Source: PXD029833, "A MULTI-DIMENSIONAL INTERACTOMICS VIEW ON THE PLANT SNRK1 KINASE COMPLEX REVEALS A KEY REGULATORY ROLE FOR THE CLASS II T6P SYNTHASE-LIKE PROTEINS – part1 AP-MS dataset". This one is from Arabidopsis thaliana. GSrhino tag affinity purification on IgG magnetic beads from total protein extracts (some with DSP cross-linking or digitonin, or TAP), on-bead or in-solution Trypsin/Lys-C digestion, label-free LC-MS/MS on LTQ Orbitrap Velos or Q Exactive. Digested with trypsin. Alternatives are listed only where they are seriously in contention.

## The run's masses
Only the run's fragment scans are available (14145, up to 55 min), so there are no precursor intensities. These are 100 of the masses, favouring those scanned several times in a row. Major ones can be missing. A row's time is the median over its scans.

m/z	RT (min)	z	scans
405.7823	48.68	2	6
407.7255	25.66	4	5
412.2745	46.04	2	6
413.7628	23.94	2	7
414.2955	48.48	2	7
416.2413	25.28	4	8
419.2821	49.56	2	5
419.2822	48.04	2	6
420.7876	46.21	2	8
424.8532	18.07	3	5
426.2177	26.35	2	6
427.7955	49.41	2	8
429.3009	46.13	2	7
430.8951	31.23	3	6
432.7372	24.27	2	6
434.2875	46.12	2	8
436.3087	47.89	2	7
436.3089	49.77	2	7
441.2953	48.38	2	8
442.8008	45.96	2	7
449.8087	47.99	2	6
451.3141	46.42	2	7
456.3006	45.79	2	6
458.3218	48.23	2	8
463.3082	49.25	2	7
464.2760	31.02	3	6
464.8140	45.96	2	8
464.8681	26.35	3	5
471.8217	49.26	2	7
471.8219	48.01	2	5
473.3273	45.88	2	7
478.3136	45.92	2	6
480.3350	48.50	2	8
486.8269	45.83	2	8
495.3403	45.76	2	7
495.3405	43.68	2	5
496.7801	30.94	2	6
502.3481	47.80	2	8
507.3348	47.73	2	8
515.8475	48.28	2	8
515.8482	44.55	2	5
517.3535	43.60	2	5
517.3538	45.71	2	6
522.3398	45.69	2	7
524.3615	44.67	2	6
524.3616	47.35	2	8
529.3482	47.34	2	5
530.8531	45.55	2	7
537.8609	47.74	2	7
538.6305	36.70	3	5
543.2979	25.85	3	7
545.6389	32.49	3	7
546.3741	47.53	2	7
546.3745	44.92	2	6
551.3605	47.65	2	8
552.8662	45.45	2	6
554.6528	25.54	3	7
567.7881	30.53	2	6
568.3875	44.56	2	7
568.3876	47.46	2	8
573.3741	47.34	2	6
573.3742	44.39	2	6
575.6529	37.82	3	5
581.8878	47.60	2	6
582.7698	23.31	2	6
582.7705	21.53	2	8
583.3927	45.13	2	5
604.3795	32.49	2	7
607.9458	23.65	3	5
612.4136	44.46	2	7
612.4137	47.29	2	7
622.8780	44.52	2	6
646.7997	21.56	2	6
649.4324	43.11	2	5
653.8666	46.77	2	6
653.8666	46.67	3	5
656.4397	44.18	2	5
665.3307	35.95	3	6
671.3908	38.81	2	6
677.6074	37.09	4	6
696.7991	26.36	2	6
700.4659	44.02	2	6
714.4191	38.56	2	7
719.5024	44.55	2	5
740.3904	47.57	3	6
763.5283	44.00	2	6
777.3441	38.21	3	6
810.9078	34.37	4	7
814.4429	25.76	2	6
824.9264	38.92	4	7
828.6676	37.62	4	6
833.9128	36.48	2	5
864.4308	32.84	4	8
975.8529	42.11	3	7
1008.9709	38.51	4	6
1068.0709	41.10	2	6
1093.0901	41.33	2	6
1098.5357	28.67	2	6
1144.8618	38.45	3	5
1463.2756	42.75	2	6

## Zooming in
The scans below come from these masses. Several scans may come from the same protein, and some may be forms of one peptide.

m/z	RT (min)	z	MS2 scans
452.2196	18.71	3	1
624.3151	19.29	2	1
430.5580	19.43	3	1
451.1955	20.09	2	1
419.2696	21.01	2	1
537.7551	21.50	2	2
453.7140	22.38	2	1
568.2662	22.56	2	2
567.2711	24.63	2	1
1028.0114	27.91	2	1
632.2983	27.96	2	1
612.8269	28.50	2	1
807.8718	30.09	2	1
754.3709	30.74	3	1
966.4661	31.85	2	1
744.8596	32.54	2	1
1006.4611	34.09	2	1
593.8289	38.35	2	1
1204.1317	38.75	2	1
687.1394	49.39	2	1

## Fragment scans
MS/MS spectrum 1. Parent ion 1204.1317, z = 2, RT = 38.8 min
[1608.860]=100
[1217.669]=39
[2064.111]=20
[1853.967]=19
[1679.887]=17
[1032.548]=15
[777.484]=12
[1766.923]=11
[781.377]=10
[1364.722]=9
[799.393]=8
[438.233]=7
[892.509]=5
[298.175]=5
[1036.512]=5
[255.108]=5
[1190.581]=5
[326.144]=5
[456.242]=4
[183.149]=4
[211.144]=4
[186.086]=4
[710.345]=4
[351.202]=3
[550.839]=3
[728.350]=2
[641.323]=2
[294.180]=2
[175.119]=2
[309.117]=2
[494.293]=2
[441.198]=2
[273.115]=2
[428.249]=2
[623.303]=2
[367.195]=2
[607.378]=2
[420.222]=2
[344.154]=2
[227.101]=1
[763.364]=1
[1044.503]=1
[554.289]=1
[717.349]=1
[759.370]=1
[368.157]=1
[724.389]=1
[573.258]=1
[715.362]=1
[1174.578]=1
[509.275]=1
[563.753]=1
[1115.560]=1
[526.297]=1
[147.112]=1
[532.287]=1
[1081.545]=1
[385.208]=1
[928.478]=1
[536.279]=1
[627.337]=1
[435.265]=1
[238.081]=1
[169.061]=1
Peptide candidates:
1) GQSAPLSSAPFFPEVDGLLSLFK	99%
Source protein: Exocyst complex component SEC10b (SEC10b, X5JB51) (or a close relative)
Annotated peaks: y1+ at 147.112, b2-NH3+ at 169.061, internal PL-CO at 183.149, b2+ at 186.086, internal PL at 211.144, internal PE at 227.101, b3-H2O+ at 255.108, b3+ at 273.115, y2+ at 294.180, internal PLS at 298.175, b4-H2O+ at 326.144, b4+ at 344.154, internal PLSS at 385.208, internal PEVD at 441.198, internal PLSSA at 456.242, y4+ at 494.293, a6+ at 526.297, b6-H2O+ at 536.279, b6+ at 554.289, y5+ at 607.378, b7-H2O+ at 623.303, b7+ at 641.323, b8-H2O+ at 710.345, b8+ at 728.350, y7+ at 777.484, b9-H2O+ at 781.377, b9+ at 799.393, y8+ at 892.509, y19++ at 1032.548, b12+ at 1190.581, y11+ at 1217.669, y12+ at 1364.722, y14+ at 1608.860, y15+ at 1679.887, y16+ at 1766.923, y17+ at 1853.967, y19+ at 2064.111

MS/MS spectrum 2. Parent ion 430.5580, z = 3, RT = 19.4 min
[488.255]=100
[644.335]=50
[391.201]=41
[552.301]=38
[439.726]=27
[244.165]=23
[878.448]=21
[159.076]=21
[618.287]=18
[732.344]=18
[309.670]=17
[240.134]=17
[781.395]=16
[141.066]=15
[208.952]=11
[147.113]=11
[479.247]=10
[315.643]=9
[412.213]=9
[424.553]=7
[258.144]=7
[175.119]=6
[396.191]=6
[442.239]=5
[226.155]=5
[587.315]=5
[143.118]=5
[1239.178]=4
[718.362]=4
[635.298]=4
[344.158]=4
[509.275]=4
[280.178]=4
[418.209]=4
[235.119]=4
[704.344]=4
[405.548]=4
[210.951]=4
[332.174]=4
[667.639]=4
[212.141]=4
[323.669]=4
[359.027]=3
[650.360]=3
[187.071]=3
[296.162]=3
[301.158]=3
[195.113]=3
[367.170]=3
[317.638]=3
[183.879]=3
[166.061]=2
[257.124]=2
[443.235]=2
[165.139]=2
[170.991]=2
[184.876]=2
Peptide candidates:
1) GEKPPHGTQNPK	99%
Source protein: Cullin-1 (AT9943_LOCUS14653, A0A7G2EVP4)
Annotated peaks: y1+ at 147.113, a2+ at 159.076, b2+ at 187.071, internal PP at 195.113, y2-H2O+ at 226.155, internal PH at 235.119, internal EK-H2O at 240.134, y2+ at 244.165, internal EK at 258.144, b6++ at 323.669, internal PPH at 332.174, internal TQN at 344.158, y7++ at 391.201, precursor-H2O+++ at 424.553, y8++ at 439.726, y9-H2O++ at 479.247, y9++ at 488.255, b5+ at 509.275, y10++ at 552.301, y5+ at 587.315, y6+ at 644.335, y7+ at 781.395, y8+ at 878.448

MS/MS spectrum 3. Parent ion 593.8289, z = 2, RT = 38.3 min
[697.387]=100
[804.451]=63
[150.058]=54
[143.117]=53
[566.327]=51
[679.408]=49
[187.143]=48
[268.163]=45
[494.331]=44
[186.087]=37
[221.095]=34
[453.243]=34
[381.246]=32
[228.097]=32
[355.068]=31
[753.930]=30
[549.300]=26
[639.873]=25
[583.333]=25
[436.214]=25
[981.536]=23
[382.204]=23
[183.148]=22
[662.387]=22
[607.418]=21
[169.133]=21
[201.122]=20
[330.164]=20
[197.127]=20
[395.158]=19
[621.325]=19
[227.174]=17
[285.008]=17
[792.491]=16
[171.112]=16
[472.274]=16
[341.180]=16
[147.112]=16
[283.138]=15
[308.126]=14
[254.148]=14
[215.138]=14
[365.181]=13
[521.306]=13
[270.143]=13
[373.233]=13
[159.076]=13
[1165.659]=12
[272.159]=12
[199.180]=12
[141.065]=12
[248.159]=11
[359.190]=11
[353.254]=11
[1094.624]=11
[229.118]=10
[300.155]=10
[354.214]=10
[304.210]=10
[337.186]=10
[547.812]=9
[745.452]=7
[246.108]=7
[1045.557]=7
Peptide candidates:
1) ANPVALLLSSAM	99%
Source protein: Isocitrate dehydrogenase [NAD] regulatory subunit 1, mitochondrial (IDH1, Q8LFC0) (or a close relative)
Annotated peaks: y1+ at 150.058, b2+ at 186.087, y2+ at 221.095, internal SSA-H2O at 228.097, internal SSA at 246.108, internal PVA at 268.163, b3+ at 283.138, y3+ at 308.126, a4+ at 354.214, internal LSSA at 359.190, b4-NH3+ at 365.181, internal PVAL at 381.246, b4+ at 382.204, y4+ at 395.158, b5-NH3+ at 436.214, b5+ at 453.243, internal PVALL at 494.331, b6-NH3+ at 549.300, b6+ at 566.327, internal PVALLL at 607.418, y6+ at 621.325, b7-NH3+ at 662.387, b7+ at 679.408, b8+ at 792.491

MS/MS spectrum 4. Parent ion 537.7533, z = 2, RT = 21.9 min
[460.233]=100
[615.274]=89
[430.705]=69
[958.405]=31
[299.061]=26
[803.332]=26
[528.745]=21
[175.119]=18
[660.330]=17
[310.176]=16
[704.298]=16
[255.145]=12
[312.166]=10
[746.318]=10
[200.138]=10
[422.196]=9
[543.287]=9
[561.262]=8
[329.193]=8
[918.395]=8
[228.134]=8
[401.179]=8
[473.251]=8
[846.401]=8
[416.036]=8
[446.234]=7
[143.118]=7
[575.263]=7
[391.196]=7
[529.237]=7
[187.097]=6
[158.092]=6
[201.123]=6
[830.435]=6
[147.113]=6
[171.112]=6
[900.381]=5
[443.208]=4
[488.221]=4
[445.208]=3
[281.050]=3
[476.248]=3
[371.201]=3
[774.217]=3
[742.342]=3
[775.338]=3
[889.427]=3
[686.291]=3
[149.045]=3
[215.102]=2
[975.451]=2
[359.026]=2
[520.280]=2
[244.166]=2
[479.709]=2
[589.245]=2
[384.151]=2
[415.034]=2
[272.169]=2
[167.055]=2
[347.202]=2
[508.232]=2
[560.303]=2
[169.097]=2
Peptide candidates:
1) VDREDMGPR	99%
Source protein: Zinc finger CCCH domain-containing protein 42 (At3g47120, Q9SD61)
Annotated peaks: y1-NH3+ at 158.092, y1+ at 175.119, b2+ at 215.102, y2-NH3+ at 255.145, y2+ at 272.169, y3-NH3+ at 312.166, y3+ at 329.193, b3+ at 371.201, internal DRE at 401.179, y7-NH3++ at 422.196, y7++ at 430.705, y4-NH3+ at 443.208, y4+ at 460.233, y8-NH3++ at 479.709, y8++ at 488.221, precursor-H2O++ at 528.745, precursor-NH3++ at 529.237, y5+ at 575.263, b5+ at 615.274, y6-H2O+ at 686.291, y6+ at 704.298, b6+ at 746.318, a7+ at 775.338, b7+ at 803.332, b8+ at 900.381, y8-NH3+ at 958.405, y8+ at 975.451

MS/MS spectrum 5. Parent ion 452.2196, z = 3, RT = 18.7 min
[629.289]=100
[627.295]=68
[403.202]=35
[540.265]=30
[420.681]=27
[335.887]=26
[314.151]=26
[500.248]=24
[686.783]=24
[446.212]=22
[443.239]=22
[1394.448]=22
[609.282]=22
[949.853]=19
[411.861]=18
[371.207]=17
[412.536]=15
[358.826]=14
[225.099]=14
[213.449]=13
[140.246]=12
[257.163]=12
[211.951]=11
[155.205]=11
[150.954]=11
Peptide candidates:
1) K[+14.0157]NNEEVSHNNR	85%
2) another sequence or form	15%
Source protein: Polyadenylate-binding protein-interacting protein 4 (CID4, Q94AM9)
Annotated peaks: internal SH at 225.099, b2+ at 257.163, y5++ at 314.151, b3+ at 371.207, y3+ at 403.202, precursor-H2O+++ at 446.212, b4+ at 500.248, y4+ at 540.265, y5-H2O+ at 609.282, y5+ at 627.295, b5+ at 629.289

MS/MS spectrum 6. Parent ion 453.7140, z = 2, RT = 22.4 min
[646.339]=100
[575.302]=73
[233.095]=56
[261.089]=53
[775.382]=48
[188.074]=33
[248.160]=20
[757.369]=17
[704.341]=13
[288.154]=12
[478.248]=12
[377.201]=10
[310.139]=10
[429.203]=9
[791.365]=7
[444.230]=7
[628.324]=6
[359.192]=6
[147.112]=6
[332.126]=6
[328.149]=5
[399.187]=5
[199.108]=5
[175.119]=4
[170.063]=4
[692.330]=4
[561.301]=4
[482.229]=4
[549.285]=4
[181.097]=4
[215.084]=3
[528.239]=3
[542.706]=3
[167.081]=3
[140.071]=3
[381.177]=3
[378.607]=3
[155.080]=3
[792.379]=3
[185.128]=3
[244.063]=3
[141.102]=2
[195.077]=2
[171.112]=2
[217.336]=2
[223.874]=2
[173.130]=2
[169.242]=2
Peptide candidates:
1) MEAPTETK	99%
Source protein: Pre-mRNA-splicing factor SYF2 (C24_LOCUS7879, A0A5S9WYU9)
Annotated peaks: y1+ at 147.112, internal PT-CO at 171.112, internal PT-H2O at 181.097, internal PT at 199.108, a2+ at 233.095, y2+ at 248.160, b2+ at 261.089, y5++ at 288.154, internal PTE-H2O at 310.139, internal PTE at 328.149, b3+ at 332.126, y3-H2O+ at 359.192, y3+ at 377.201, internal EAPT at 399.187, y4+ at 478.248, y5+ at 575.302, y6-H2O+ at 628.324, y6+ at 646.339, y7-H2O+ at 757.369, y7+ at 775.382

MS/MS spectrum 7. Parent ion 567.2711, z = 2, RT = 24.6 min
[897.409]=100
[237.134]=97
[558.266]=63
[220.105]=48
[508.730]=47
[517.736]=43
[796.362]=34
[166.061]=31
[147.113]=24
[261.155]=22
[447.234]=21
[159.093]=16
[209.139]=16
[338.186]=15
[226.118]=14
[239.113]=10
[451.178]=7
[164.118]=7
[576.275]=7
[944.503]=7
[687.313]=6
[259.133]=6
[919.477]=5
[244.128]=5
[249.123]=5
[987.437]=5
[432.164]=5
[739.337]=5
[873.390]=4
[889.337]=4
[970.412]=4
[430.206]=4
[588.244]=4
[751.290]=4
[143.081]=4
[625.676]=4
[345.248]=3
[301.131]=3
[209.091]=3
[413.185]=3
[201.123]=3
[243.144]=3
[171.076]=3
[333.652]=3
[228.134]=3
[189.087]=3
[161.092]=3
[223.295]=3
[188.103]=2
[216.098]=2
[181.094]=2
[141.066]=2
Peptide candidates:
1) VHTGYEWNK	99%
Source protein: Splicing factor Cactin (CTN, F4I2J8)
Annotated peaks: y1+ at 147.113, immonium W at 159.093, a2+ at 209.139, b2+ at 237.134, internal HT at 239.113, y2-H2O+ at 243.144, y2-NH3+ at 244.128, y2+ at 261.155, internal WN at 301.131, b3+ at 338.186, y3-NH3+ at 430.206, y3+ at 447.234, internal TGYE at 451.178, y8-H2O++ at 508.730, y8++ at 517.736, b5+ at 558.266, y4+ at 576.275, b6+ at 687.313, y5+ at 739.337, y6+ at 796.362, b7+ at 873.390, y7+ at 897.409, b8-NH3+ at 970.412, b8+ at 987.437

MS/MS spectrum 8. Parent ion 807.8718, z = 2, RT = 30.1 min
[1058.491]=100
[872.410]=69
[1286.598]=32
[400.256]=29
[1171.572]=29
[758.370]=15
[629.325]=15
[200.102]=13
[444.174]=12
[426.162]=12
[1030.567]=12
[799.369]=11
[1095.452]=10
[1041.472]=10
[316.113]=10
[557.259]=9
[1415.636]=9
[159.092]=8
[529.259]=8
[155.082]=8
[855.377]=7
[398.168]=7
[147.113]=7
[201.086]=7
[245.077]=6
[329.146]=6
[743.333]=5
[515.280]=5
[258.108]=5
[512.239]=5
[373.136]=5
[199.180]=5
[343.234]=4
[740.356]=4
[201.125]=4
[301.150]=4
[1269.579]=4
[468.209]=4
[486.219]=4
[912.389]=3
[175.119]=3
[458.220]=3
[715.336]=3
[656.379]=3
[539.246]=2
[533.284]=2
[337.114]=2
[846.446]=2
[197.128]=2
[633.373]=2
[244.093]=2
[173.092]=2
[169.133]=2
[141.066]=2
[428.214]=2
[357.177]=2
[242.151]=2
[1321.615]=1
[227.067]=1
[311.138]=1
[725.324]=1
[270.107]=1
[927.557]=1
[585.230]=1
Peptide candidates:
1) AGAEDLWNENDGPVK	99%
Source protein: ATP-dependent RNA helicase (C24_LOCUS5143, A0A5S9WRL9)
Annotated peaks: y1+ at 147.113, internal GP at 155.082, immonium W at 159.092, internal PV-CO at 169.133, internal AE-CO at 173.092, internal PV at 197.128, b3+ at 200.102, internal AE at 201.086, internal ED-H2O at 227.067, internal NE at 244.093, internal ED at 245.077, internal GAE at 258.108, internal DGP at 270.107, a4+ at 301.150, b4-H2O+ at 311.138, internal AED at 316.113, b4+ at 329.146, y3+ at 343.234, internal GAED at 373.136, y4+ at 400.256, b5-H2O+ at 426.162, b5+ at 444.174, y5+ at 515.280, a6+ at 529.259, b6-H2O+ at 539.246, b6+ at 557.259, y6+ at 629.325, a7+ at 715.336, b7-H2O+ at 725.324, y7-H2O+ at 740.356, b7+ at 743.333, y7+ at 758.370, precursor-NH3++ at 799.369, y8-NH3+ at 855.377, y8+ at 872.410, y9-NH3+ at 1041.472, y9+ at 1058.491, y10+ at 1171.572, y11-NH3+ at 1269.579, y11+ at 1286.598, y12+ at 1415.636

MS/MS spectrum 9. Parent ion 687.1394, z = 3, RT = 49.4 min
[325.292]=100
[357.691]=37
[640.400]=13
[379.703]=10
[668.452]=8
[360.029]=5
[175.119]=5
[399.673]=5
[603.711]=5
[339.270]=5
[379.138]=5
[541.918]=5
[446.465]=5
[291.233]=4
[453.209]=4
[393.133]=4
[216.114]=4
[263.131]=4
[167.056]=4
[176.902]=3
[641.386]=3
Peptide candidates: unknown

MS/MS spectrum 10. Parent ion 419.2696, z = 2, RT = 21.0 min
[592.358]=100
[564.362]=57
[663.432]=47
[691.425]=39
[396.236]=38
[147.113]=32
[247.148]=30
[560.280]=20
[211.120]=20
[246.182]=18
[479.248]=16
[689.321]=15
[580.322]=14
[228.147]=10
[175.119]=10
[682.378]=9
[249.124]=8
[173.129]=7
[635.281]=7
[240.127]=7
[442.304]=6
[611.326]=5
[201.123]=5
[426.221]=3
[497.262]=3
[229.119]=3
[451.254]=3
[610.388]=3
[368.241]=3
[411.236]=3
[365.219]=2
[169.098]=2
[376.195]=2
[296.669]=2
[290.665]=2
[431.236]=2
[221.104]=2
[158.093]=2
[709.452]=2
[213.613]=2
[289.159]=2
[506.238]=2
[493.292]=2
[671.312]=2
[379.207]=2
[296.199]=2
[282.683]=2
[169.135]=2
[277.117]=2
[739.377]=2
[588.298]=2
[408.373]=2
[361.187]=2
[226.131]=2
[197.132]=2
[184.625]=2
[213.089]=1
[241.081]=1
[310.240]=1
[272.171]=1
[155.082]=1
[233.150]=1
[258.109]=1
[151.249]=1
Peptide candidates:
1) ARPAPVVK	95%
Source protein: Transcription initiation factor TFIID subunit 10 (TAF10, O04173)
Annotated peaks: y1+ at 147.113, internal PA at 169.098, b2-NH3+ at 211.120, b2+ at 228.147, y2+ at 246.182, b5++ at 247.148, internal PVV at 296.199, internal PAPV at 365.219, a4+ at 368.241, b4-NH3+ at 379.207, b4+ at 396.236, y4+ at 442.304, b5+ at 493.292, a6+ at 564.362, b6+ at 592.358, y6+ at 610.388, a7+ at 663.432, b7+ at 691.425

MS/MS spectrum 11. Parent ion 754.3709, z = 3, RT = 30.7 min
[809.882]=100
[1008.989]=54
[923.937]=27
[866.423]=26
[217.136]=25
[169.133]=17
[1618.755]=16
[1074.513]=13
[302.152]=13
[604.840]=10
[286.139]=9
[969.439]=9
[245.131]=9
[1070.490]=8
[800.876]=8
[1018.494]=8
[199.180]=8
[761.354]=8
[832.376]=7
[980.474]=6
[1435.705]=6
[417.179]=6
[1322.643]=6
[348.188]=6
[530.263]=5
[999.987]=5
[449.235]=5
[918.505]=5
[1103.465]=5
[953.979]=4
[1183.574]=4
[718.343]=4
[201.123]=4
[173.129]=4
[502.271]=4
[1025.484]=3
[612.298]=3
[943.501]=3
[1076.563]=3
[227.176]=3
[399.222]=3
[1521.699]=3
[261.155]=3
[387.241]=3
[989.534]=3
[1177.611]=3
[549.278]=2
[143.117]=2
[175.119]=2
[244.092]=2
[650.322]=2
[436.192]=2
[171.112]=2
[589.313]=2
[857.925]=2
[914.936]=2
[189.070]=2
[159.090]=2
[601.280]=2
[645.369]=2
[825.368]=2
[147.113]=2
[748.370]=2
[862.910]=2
Peptide candidates:
1) IMGLDLPSGGHLTHGYYTSGGK	90%
2) IMGLDLPSGGHITHGYYTSGGK	5%
Source protein: Serine hydroxymethyltransferase 4 (SHM4, O23254)
Annotated peaks, taking the likeliest candidate: internal GL-CO at 143.117, y1+ at 147.113, internal GL at 171.112, internal MG at 189.070, a2+ at 217.136, b2+ at 245.131, y3+ at 261.155, internal GLD at 286.139, b3+ at 302.152, y4+ at 348.188, internal GLDL at 399.222, internal MGLD at 417.179, internal PSGGH at 436.192, y5+ at 449.235, a5+ at 502.271, b5+ at 530.263, internal PSGGHL at 549.278, y6+ at 612.298, precursor-H2O+++ at 748.370, y15++ at 761.354, y16-H2O++ at 800.876, y16++ at 809.882, y8+ at 832.376, y17++ at 866.423, y18-H2O++ at 914.936, y18++ at 923.937, y9+ at 969.439, y19++ at 980.474, y20-H2O++ at 999.987, y20++ at 1008.989, y10+ at 1070.490, y21++ at 1074.513, y11+ at 1183.574, y15+ at 1521.699, y16+ at 1618.755

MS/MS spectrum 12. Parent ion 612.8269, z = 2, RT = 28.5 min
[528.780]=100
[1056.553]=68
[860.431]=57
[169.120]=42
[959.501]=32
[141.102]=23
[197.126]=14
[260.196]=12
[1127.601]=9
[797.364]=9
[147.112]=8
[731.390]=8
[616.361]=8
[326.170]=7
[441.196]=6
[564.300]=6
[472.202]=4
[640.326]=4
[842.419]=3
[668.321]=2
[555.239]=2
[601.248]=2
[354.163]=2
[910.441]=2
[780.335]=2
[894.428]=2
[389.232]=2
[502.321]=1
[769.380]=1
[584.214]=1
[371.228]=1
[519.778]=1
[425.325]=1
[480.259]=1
Peptide candidates:
1) PAPVEDNLELK	99%
Source protein: Splicing factor Cactin (CTN, F4I2J8)
Annotated peaks: a2+ at 141.102, y1+ at 147.112, internal PV at 197.126, y2+ at 260.196, internal PVE at 326.170, y3-H2O+ at 371.228, internal PVED at 441.196, internal EDNL at 472.202, y8++ at 480.259, y4+ at 502.321, y9-H2O++ at 519.778, y9++ at 528.780, internal PVEDN at 555.239, y10++ at 564.300, y5+ at 616.361, internal PVEDNL at 668.321, y6+ at 731.390, y7-H2O+ at 842.419, y7+ at 860.431, y8+ at 959.501, y9+ at 1056.553

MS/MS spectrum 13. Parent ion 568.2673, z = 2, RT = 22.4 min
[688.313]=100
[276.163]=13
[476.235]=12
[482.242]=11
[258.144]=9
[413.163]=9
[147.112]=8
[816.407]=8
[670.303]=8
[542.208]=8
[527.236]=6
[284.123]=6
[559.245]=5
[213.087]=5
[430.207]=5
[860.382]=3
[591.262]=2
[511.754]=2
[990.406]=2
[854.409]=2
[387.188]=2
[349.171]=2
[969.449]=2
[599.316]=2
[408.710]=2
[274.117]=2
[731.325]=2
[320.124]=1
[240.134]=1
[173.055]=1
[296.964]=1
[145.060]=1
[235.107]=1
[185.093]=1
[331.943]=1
Peptide candidates:
1) GDFKPDAEEK	99%
Source protein: a variant or close relative of Zinc finger CCCH domain-containing protein 42 (At3g47120, Q9SD61)
Annotated peaks: a2+ at 145.060, y1+ at 147.112, b2+ at 173.055, internal PD-CO at 185.093, internal PD at 213.087, y2-H2O+ at 258.144, internal PDA at 284.123, b3+ at 320.124, y3-H2O+ at 387.188, y7++ at 408.710, internal PDAE at 413.163, b4-H2O+ at 430.207, y4+ at 476.235, y8++ at 482.242, internal PDAEE at 542.208, y5+ at 591.262, y6-H2O+ at 670.303, y6+ at 688.313, b7+ at 731.325, y7+ at 816.407, b8+ at 860.382

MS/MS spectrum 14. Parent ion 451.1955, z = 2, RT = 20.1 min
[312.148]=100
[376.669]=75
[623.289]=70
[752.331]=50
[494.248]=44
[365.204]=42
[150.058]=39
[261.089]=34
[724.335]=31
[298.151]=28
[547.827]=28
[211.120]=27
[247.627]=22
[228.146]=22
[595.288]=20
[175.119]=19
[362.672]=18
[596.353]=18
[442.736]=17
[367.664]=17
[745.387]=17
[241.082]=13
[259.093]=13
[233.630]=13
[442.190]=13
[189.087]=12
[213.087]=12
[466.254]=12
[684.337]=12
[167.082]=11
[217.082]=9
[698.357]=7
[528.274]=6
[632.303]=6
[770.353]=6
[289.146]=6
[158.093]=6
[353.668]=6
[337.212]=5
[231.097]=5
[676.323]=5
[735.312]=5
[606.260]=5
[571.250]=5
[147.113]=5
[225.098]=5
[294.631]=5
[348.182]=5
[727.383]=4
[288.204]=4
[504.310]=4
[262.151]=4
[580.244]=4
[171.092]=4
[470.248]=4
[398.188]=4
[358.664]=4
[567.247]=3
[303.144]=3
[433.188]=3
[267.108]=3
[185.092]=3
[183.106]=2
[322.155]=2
Peptide candidates:
1) ARHEEEM	90%
Source protein: Splicing factor Cactin (CTN, F4I2J8)
Annotated peaks: y1+ at 150.058, b2-NH3+ at 211.120, b2+ at 228.146, internal EE-CO at 231.097, internal EE-H2O at 241.082, b4++ at 247.627, internal EE at 259.093, y2-H2O+ at 261.089, internal HE at 267.108, b5-H2O++ at 303.144, b5++ at 312.148, a3+ at 337.212, b3+ at 365.204, b6-H2O++ at 367.664, b6++ at 376.669, precursor-H2O++ at 442.190, a4+ at 466.254, b4+ at 494.248, b5-NH3+ at 606.260, b5+ at 623.289, a6+ at 724.335, b6-NH3+ at 735.312, b6+ at 752.331

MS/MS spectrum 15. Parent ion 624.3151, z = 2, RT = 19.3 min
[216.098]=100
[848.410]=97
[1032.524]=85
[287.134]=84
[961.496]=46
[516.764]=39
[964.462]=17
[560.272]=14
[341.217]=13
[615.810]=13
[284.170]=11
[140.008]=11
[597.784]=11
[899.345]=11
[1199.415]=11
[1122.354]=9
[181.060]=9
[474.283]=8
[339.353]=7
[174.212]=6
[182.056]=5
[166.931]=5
Peptide candidates: unassigned

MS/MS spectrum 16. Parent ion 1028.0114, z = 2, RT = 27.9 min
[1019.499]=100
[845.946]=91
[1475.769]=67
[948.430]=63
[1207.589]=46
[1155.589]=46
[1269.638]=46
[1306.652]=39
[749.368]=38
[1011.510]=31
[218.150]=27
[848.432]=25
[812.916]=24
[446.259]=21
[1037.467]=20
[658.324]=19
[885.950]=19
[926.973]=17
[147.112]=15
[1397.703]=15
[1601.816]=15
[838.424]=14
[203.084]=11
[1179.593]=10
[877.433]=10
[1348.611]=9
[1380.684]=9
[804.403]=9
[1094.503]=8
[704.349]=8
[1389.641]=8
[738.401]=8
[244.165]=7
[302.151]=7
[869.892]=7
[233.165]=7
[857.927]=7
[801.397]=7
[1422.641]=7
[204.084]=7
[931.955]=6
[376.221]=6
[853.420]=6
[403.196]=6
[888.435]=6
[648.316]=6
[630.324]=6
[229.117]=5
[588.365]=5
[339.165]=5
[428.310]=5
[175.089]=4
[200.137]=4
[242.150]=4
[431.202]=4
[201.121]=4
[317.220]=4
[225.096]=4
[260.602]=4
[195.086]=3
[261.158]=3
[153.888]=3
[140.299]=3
Peptide candidates:
1) AMVENLQNHGIVTSDEVAK	99%
Source protein: Protein-L-isoaspartate O-methyltransferase 1 (PIMT1, Q42539)
Annotated peaks: y1+ at 147.112, a2+ at 175.089, internal HG at 195.086, y2-H2O+ at 200.137, y2-NH3+ at 201.121, b2+ at 203.084, y2+ at 218.150, internal VE at 229.117, internal LQ at 242.150, b3+ at 302.151, y3+ at 317.220, a4+ at 403.196, b4+ at 431.202, y4+ at 446.259, a6+ at 630.324, y6+ at 648.316, b6+ at 658.324, b13++ at 704.349, y7+ at 749.368, y15-NH3++ at 804.403, y15++ at 812.916, y8+ at 848.432, b16++ at 869.892, y16++ at 877.433, y17++ at 926.973, precursor-NH3++ at 1019.499, b9+ at 1037.467, b10+ at 1094.503, y11+ at 1155.589, a11+ at 1179.593, b11+ at 1207.589, y12+ at 1269.638, b12+ at 1306.652, y13-NH3+ at 1380.684, y13+ at 1397.703

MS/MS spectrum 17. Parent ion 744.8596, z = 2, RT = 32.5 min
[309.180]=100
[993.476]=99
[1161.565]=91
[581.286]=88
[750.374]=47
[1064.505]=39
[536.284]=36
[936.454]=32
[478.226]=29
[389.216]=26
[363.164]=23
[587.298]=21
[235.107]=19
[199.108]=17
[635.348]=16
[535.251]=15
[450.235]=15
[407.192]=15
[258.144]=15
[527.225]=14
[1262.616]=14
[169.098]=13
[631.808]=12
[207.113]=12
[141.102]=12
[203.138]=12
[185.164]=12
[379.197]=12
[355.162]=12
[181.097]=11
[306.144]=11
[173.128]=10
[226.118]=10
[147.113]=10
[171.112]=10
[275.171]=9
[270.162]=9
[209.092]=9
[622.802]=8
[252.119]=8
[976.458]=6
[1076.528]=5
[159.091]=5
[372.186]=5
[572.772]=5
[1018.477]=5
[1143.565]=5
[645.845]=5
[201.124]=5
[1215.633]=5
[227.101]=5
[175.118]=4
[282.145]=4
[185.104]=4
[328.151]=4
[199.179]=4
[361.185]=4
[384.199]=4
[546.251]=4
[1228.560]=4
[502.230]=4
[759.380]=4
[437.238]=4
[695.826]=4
Peptide candidates:
1) EPTPAGWDVFNQK	99%
Source protein: Pre-mRNA-splicing factor SYF2 (C24_LOCUS7879, A0A5S9WYU9)
Annotated peaks: internal PA-CO at 141.102, y1+ at 147.113, immonium W at 159.091, internal PA at 169.098, a2+ at 199.108, b2-H2O+ at 209.092, internal PAG at 226.118, b2+ at 227.101, y2-NH3+ at 258.144, y2+ at 275.171, b3+ at 328.151, internal VFN at 361.185, y3-NH3+ at 372.186, y3+ at 389.216, b4-H2O+ at 407.192, b5-H2O+ at 478.226, internal PAGWD at 527.225, b6-H2O+ at 535.251, y4+ at 536.284, y10-NH3++ at 572.772, y10++ at 581.286, y11-H2O++ at 622.802, y11++ at 631.808, y5+ at 635.348, y6+ at 750.374, y7+ at 936.454, y8-NH3+ at 976.458, y8+ at 993.476, y9+ at 1064.505, y10-H2O+ at 1143.565, y10+ at 1161.565, y11+ at 1262.616

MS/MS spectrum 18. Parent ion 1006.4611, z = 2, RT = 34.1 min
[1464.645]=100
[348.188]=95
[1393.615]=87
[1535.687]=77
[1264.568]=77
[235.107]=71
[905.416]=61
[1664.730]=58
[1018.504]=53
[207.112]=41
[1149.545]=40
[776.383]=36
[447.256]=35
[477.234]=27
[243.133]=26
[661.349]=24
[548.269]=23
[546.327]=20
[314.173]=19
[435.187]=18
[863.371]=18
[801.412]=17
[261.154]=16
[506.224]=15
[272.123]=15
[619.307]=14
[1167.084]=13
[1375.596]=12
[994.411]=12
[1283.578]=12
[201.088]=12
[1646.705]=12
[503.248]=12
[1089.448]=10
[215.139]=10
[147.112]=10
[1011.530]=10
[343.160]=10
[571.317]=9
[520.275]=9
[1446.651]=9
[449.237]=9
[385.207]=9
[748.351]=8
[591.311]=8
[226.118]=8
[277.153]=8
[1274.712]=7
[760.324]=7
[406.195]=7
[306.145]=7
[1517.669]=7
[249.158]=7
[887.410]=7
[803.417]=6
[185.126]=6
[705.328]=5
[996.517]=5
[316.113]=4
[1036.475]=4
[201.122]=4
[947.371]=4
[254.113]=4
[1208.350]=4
Peptide candidates:
1) AYIEAAEDMLEDDVVSNK	99%
Source protein: Methylthioribose-1-phosphate isomerase (AXX17_At2g04890, A0A178VTR7)
Annotated peaks: y1+ at 147.112, internal EA at 201.088, a2+ at 207.112, internal IE-CO at 215.139, b2+ at 235.107, internal IE at 243.133, internal YI-CO at 249.158, internal EAA-H2O at 254.113, y2+ at 261.154, internal EAA at 272.123, internal YI at 277.153, internal IEA at 314.173, internal AED at 316.113, b3+ at 348.188, internal IEAA at 385.207, internal YIE at 406.195, y4+ at 447.256, a4+ at 449.237, b4+ at 477.234, a5+ at 520.275, y5+ at 546.327, b5+ at 548.269, a6+ at 591.311, b6+ at 619.307, y6+ at 661.349, b7+ at 748.351, y7+ at 776.383, b8+ at 863.371, y8-H2O+ at 887.410, y8+ at 905.416, b9+ at 994.411, y9+ at 1018.504, y10+ at 1149.545, y11+ at 1264.568, y12-H2O+ at 1375.596, y12+ at 1393.615, y13-H2O+ at 1446.651, y13+ at 1464.645, y14-H2O+ at 1517.669, y14+ at 1535.687, b15-H2O+ at 1646.705, b15+ at 1664.730

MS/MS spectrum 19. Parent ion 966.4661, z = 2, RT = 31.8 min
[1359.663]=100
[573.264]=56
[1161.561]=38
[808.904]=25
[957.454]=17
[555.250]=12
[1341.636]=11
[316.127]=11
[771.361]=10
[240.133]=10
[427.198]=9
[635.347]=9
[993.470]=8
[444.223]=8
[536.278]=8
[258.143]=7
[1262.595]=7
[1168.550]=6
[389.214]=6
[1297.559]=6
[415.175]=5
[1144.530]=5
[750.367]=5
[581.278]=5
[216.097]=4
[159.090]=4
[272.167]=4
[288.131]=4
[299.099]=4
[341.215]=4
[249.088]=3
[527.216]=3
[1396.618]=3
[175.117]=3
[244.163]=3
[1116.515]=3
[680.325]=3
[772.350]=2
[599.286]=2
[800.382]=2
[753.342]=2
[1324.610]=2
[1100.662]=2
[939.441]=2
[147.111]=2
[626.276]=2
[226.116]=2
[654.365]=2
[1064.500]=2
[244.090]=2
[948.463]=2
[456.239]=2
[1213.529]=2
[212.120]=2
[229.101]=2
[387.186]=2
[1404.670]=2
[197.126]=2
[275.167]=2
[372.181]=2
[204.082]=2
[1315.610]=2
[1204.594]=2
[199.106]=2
Against scan 17, the neutral mass is about 443.21 Da heavier. Recurring here: that scan's y4+, y5+, y6+, y8+, y9+, y10+, y10++ and y11+. Shifted by that mass: that scan's b3+ to 771.361 (b6+ here).
Peptide candidates:
1) WEKEPTPAGWDVFNQK	99%
Source protein: Pre-mRNA-splicing factor SYF2 (C24_LOCUS7879, A0A5S9WYU9)
Annotated peaks: y1+ at 147.111, immonium W at 159.090, internal PT at 199.106, internal PAG at 226.116, y2-NH3+ at 258.143, y2+ at 275.167, a2+ at 288.131, b2+ at 316.127, y3-NH3+ at 372.181, internal EKE at 387.186, y3+ at 389.214, b3-NH3+ at 427.198, b3+ at 444.223, internal KEPT at 456.239, y4+ at 536.278, b4-H2O+ at 555.250, b4+ at 573.264, y10++ at 581.278, y5+ at 635.347, y12++ at 680.325, y6+ at 750.367, b6-H2O+ at 753.342, b6+ at 771.361, b13++ at 772.350, y14-NH3++ at 800.382, y14++ at 808.904, b8+ at 939.441, precursor-H2O++ at 957.454, y8+ at 993.470, y9+ at 1064.500, y10-NH3+ at 1144.530, y10+ at 1161.561, y11+ at 1262.595, b11+ at 1297.559, y12-H2O+ at 1341.636, y12+ at 1359.663, b12+ at 1396.618

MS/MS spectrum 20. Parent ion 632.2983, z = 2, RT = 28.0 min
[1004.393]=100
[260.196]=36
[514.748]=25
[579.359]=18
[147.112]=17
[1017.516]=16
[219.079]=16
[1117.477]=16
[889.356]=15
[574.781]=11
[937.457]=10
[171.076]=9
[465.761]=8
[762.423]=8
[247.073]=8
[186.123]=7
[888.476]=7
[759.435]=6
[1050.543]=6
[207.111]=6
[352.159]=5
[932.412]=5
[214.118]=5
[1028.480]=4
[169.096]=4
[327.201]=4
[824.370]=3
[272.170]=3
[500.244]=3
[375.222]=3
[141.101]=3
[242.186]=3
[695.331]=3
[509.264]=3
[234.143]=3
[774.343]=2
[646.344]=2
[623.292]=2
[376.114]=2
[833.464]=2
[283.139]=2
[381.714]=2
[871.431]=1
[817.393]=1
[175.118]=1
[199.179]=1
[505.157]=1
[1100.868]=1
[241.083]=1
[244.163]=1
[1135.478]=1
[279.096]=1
Peptide candidates:
1) DMEELRDDIK	99%
Source protein: Splicing factor Cactin (CTN, F4I2J8)
Annotated peaks: y1+ at 147.112, a2+ at 219.079, y2-H2O+ at 242.186, b2+ at 247.073, y2+ at 260.196, y3+ at 375.222, b3+ at 376.114, internal LRDD at 500.244, b4+ at 505.157, y8++ at 509.264, y9++ at 574.781, precursor-H2O++ at 623.292, y5+ at 646.344, y6+ at 759.435, b6+ at 774.343, y7+ at 888.476, b8+ at 1004.393, y8+ at 1017.516, b9+ at 1117.477

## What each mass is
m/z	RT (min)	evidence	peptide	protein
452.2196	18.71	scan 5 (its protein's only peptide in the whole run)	K[+14.0157]NNEEVSHNNR	CID4 (rests on one peptide)
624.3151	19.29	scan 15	unassigned	-
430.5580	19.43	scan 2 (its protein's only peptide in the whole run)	GEKPPHGTQNPK	Cullin-1 (A0A7G2EVP4) (rests on one peptide)
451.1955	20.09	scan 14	ARHEEEM	CTN
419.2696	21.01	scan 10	ARPAPVVK	TAF10
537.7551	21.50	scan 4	VDREDMGPR	At3g47120
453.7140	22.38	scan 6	MEAPTETK	Pre-mRNA-splicing factor SYF2 (A0A5S9WYU9)
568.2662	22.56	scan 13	GDFKPDAEEK	a variant or close relative of At3g47120
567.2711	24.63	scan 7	VHTGYEWNK	CTN
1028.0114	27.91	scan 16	AMVENLQNHGIVTSDEVAK	PIMT1
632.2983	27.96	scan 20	DMEELRDDIK	CTN
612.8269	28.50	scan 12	PAPVEDNLELK	CTN
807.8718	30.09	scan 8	AGAEDLWNENDGPVK	ATP-dependent RNA helicase (A0A5S9WRL9)
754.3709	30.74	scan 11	IMGLDLPSGGHLTHGYYTSGGK	SHM4
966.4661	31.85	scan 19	WEKEPTPAGWDVFNQK	Pre-mRNA-splicing factor SYF2 (A0A5S9WYU9)
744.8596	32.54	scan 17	EPTPAGWDVFNQK	Pre-mRNA-splicing factor SYF2 (A0A5S9WYU9)
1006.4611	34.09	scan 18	AYIEAAEDMLEDDVVSNK	Methylthioribose-1-phosphate isomerase (A0A178VTR7)
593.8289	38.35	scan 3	ANPVALLLSSAM	IDH1 (or a close relative)
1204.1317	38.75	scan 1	GQSAPLSSAPFFPEVDGLLSLFK	SEC10b (or a close relative)
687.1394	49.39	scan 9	unassigned	-

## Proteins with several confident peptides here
- Scans 4 and 13: 2 peptides of Zinc finger CCCH domain-containing protein 42 (At3g47120, Q9SD61) or of its close relatives.
- Scans 6, 17 and 19: 3 peptides of Pre-mRNA-splicing factor SYF2 (C24_LOCUS7879, A0A5S9WYU9). These scans cover residues 131-138 and 183-198 of its 314 residues.
- Scans 7, 12, 14 and 20: 4 peptides of Splicing factor Cactin (CTN, F4I2J8). These scans cover residues 183-189, 307-316, 552-562 and 607-615 of its 716 residues.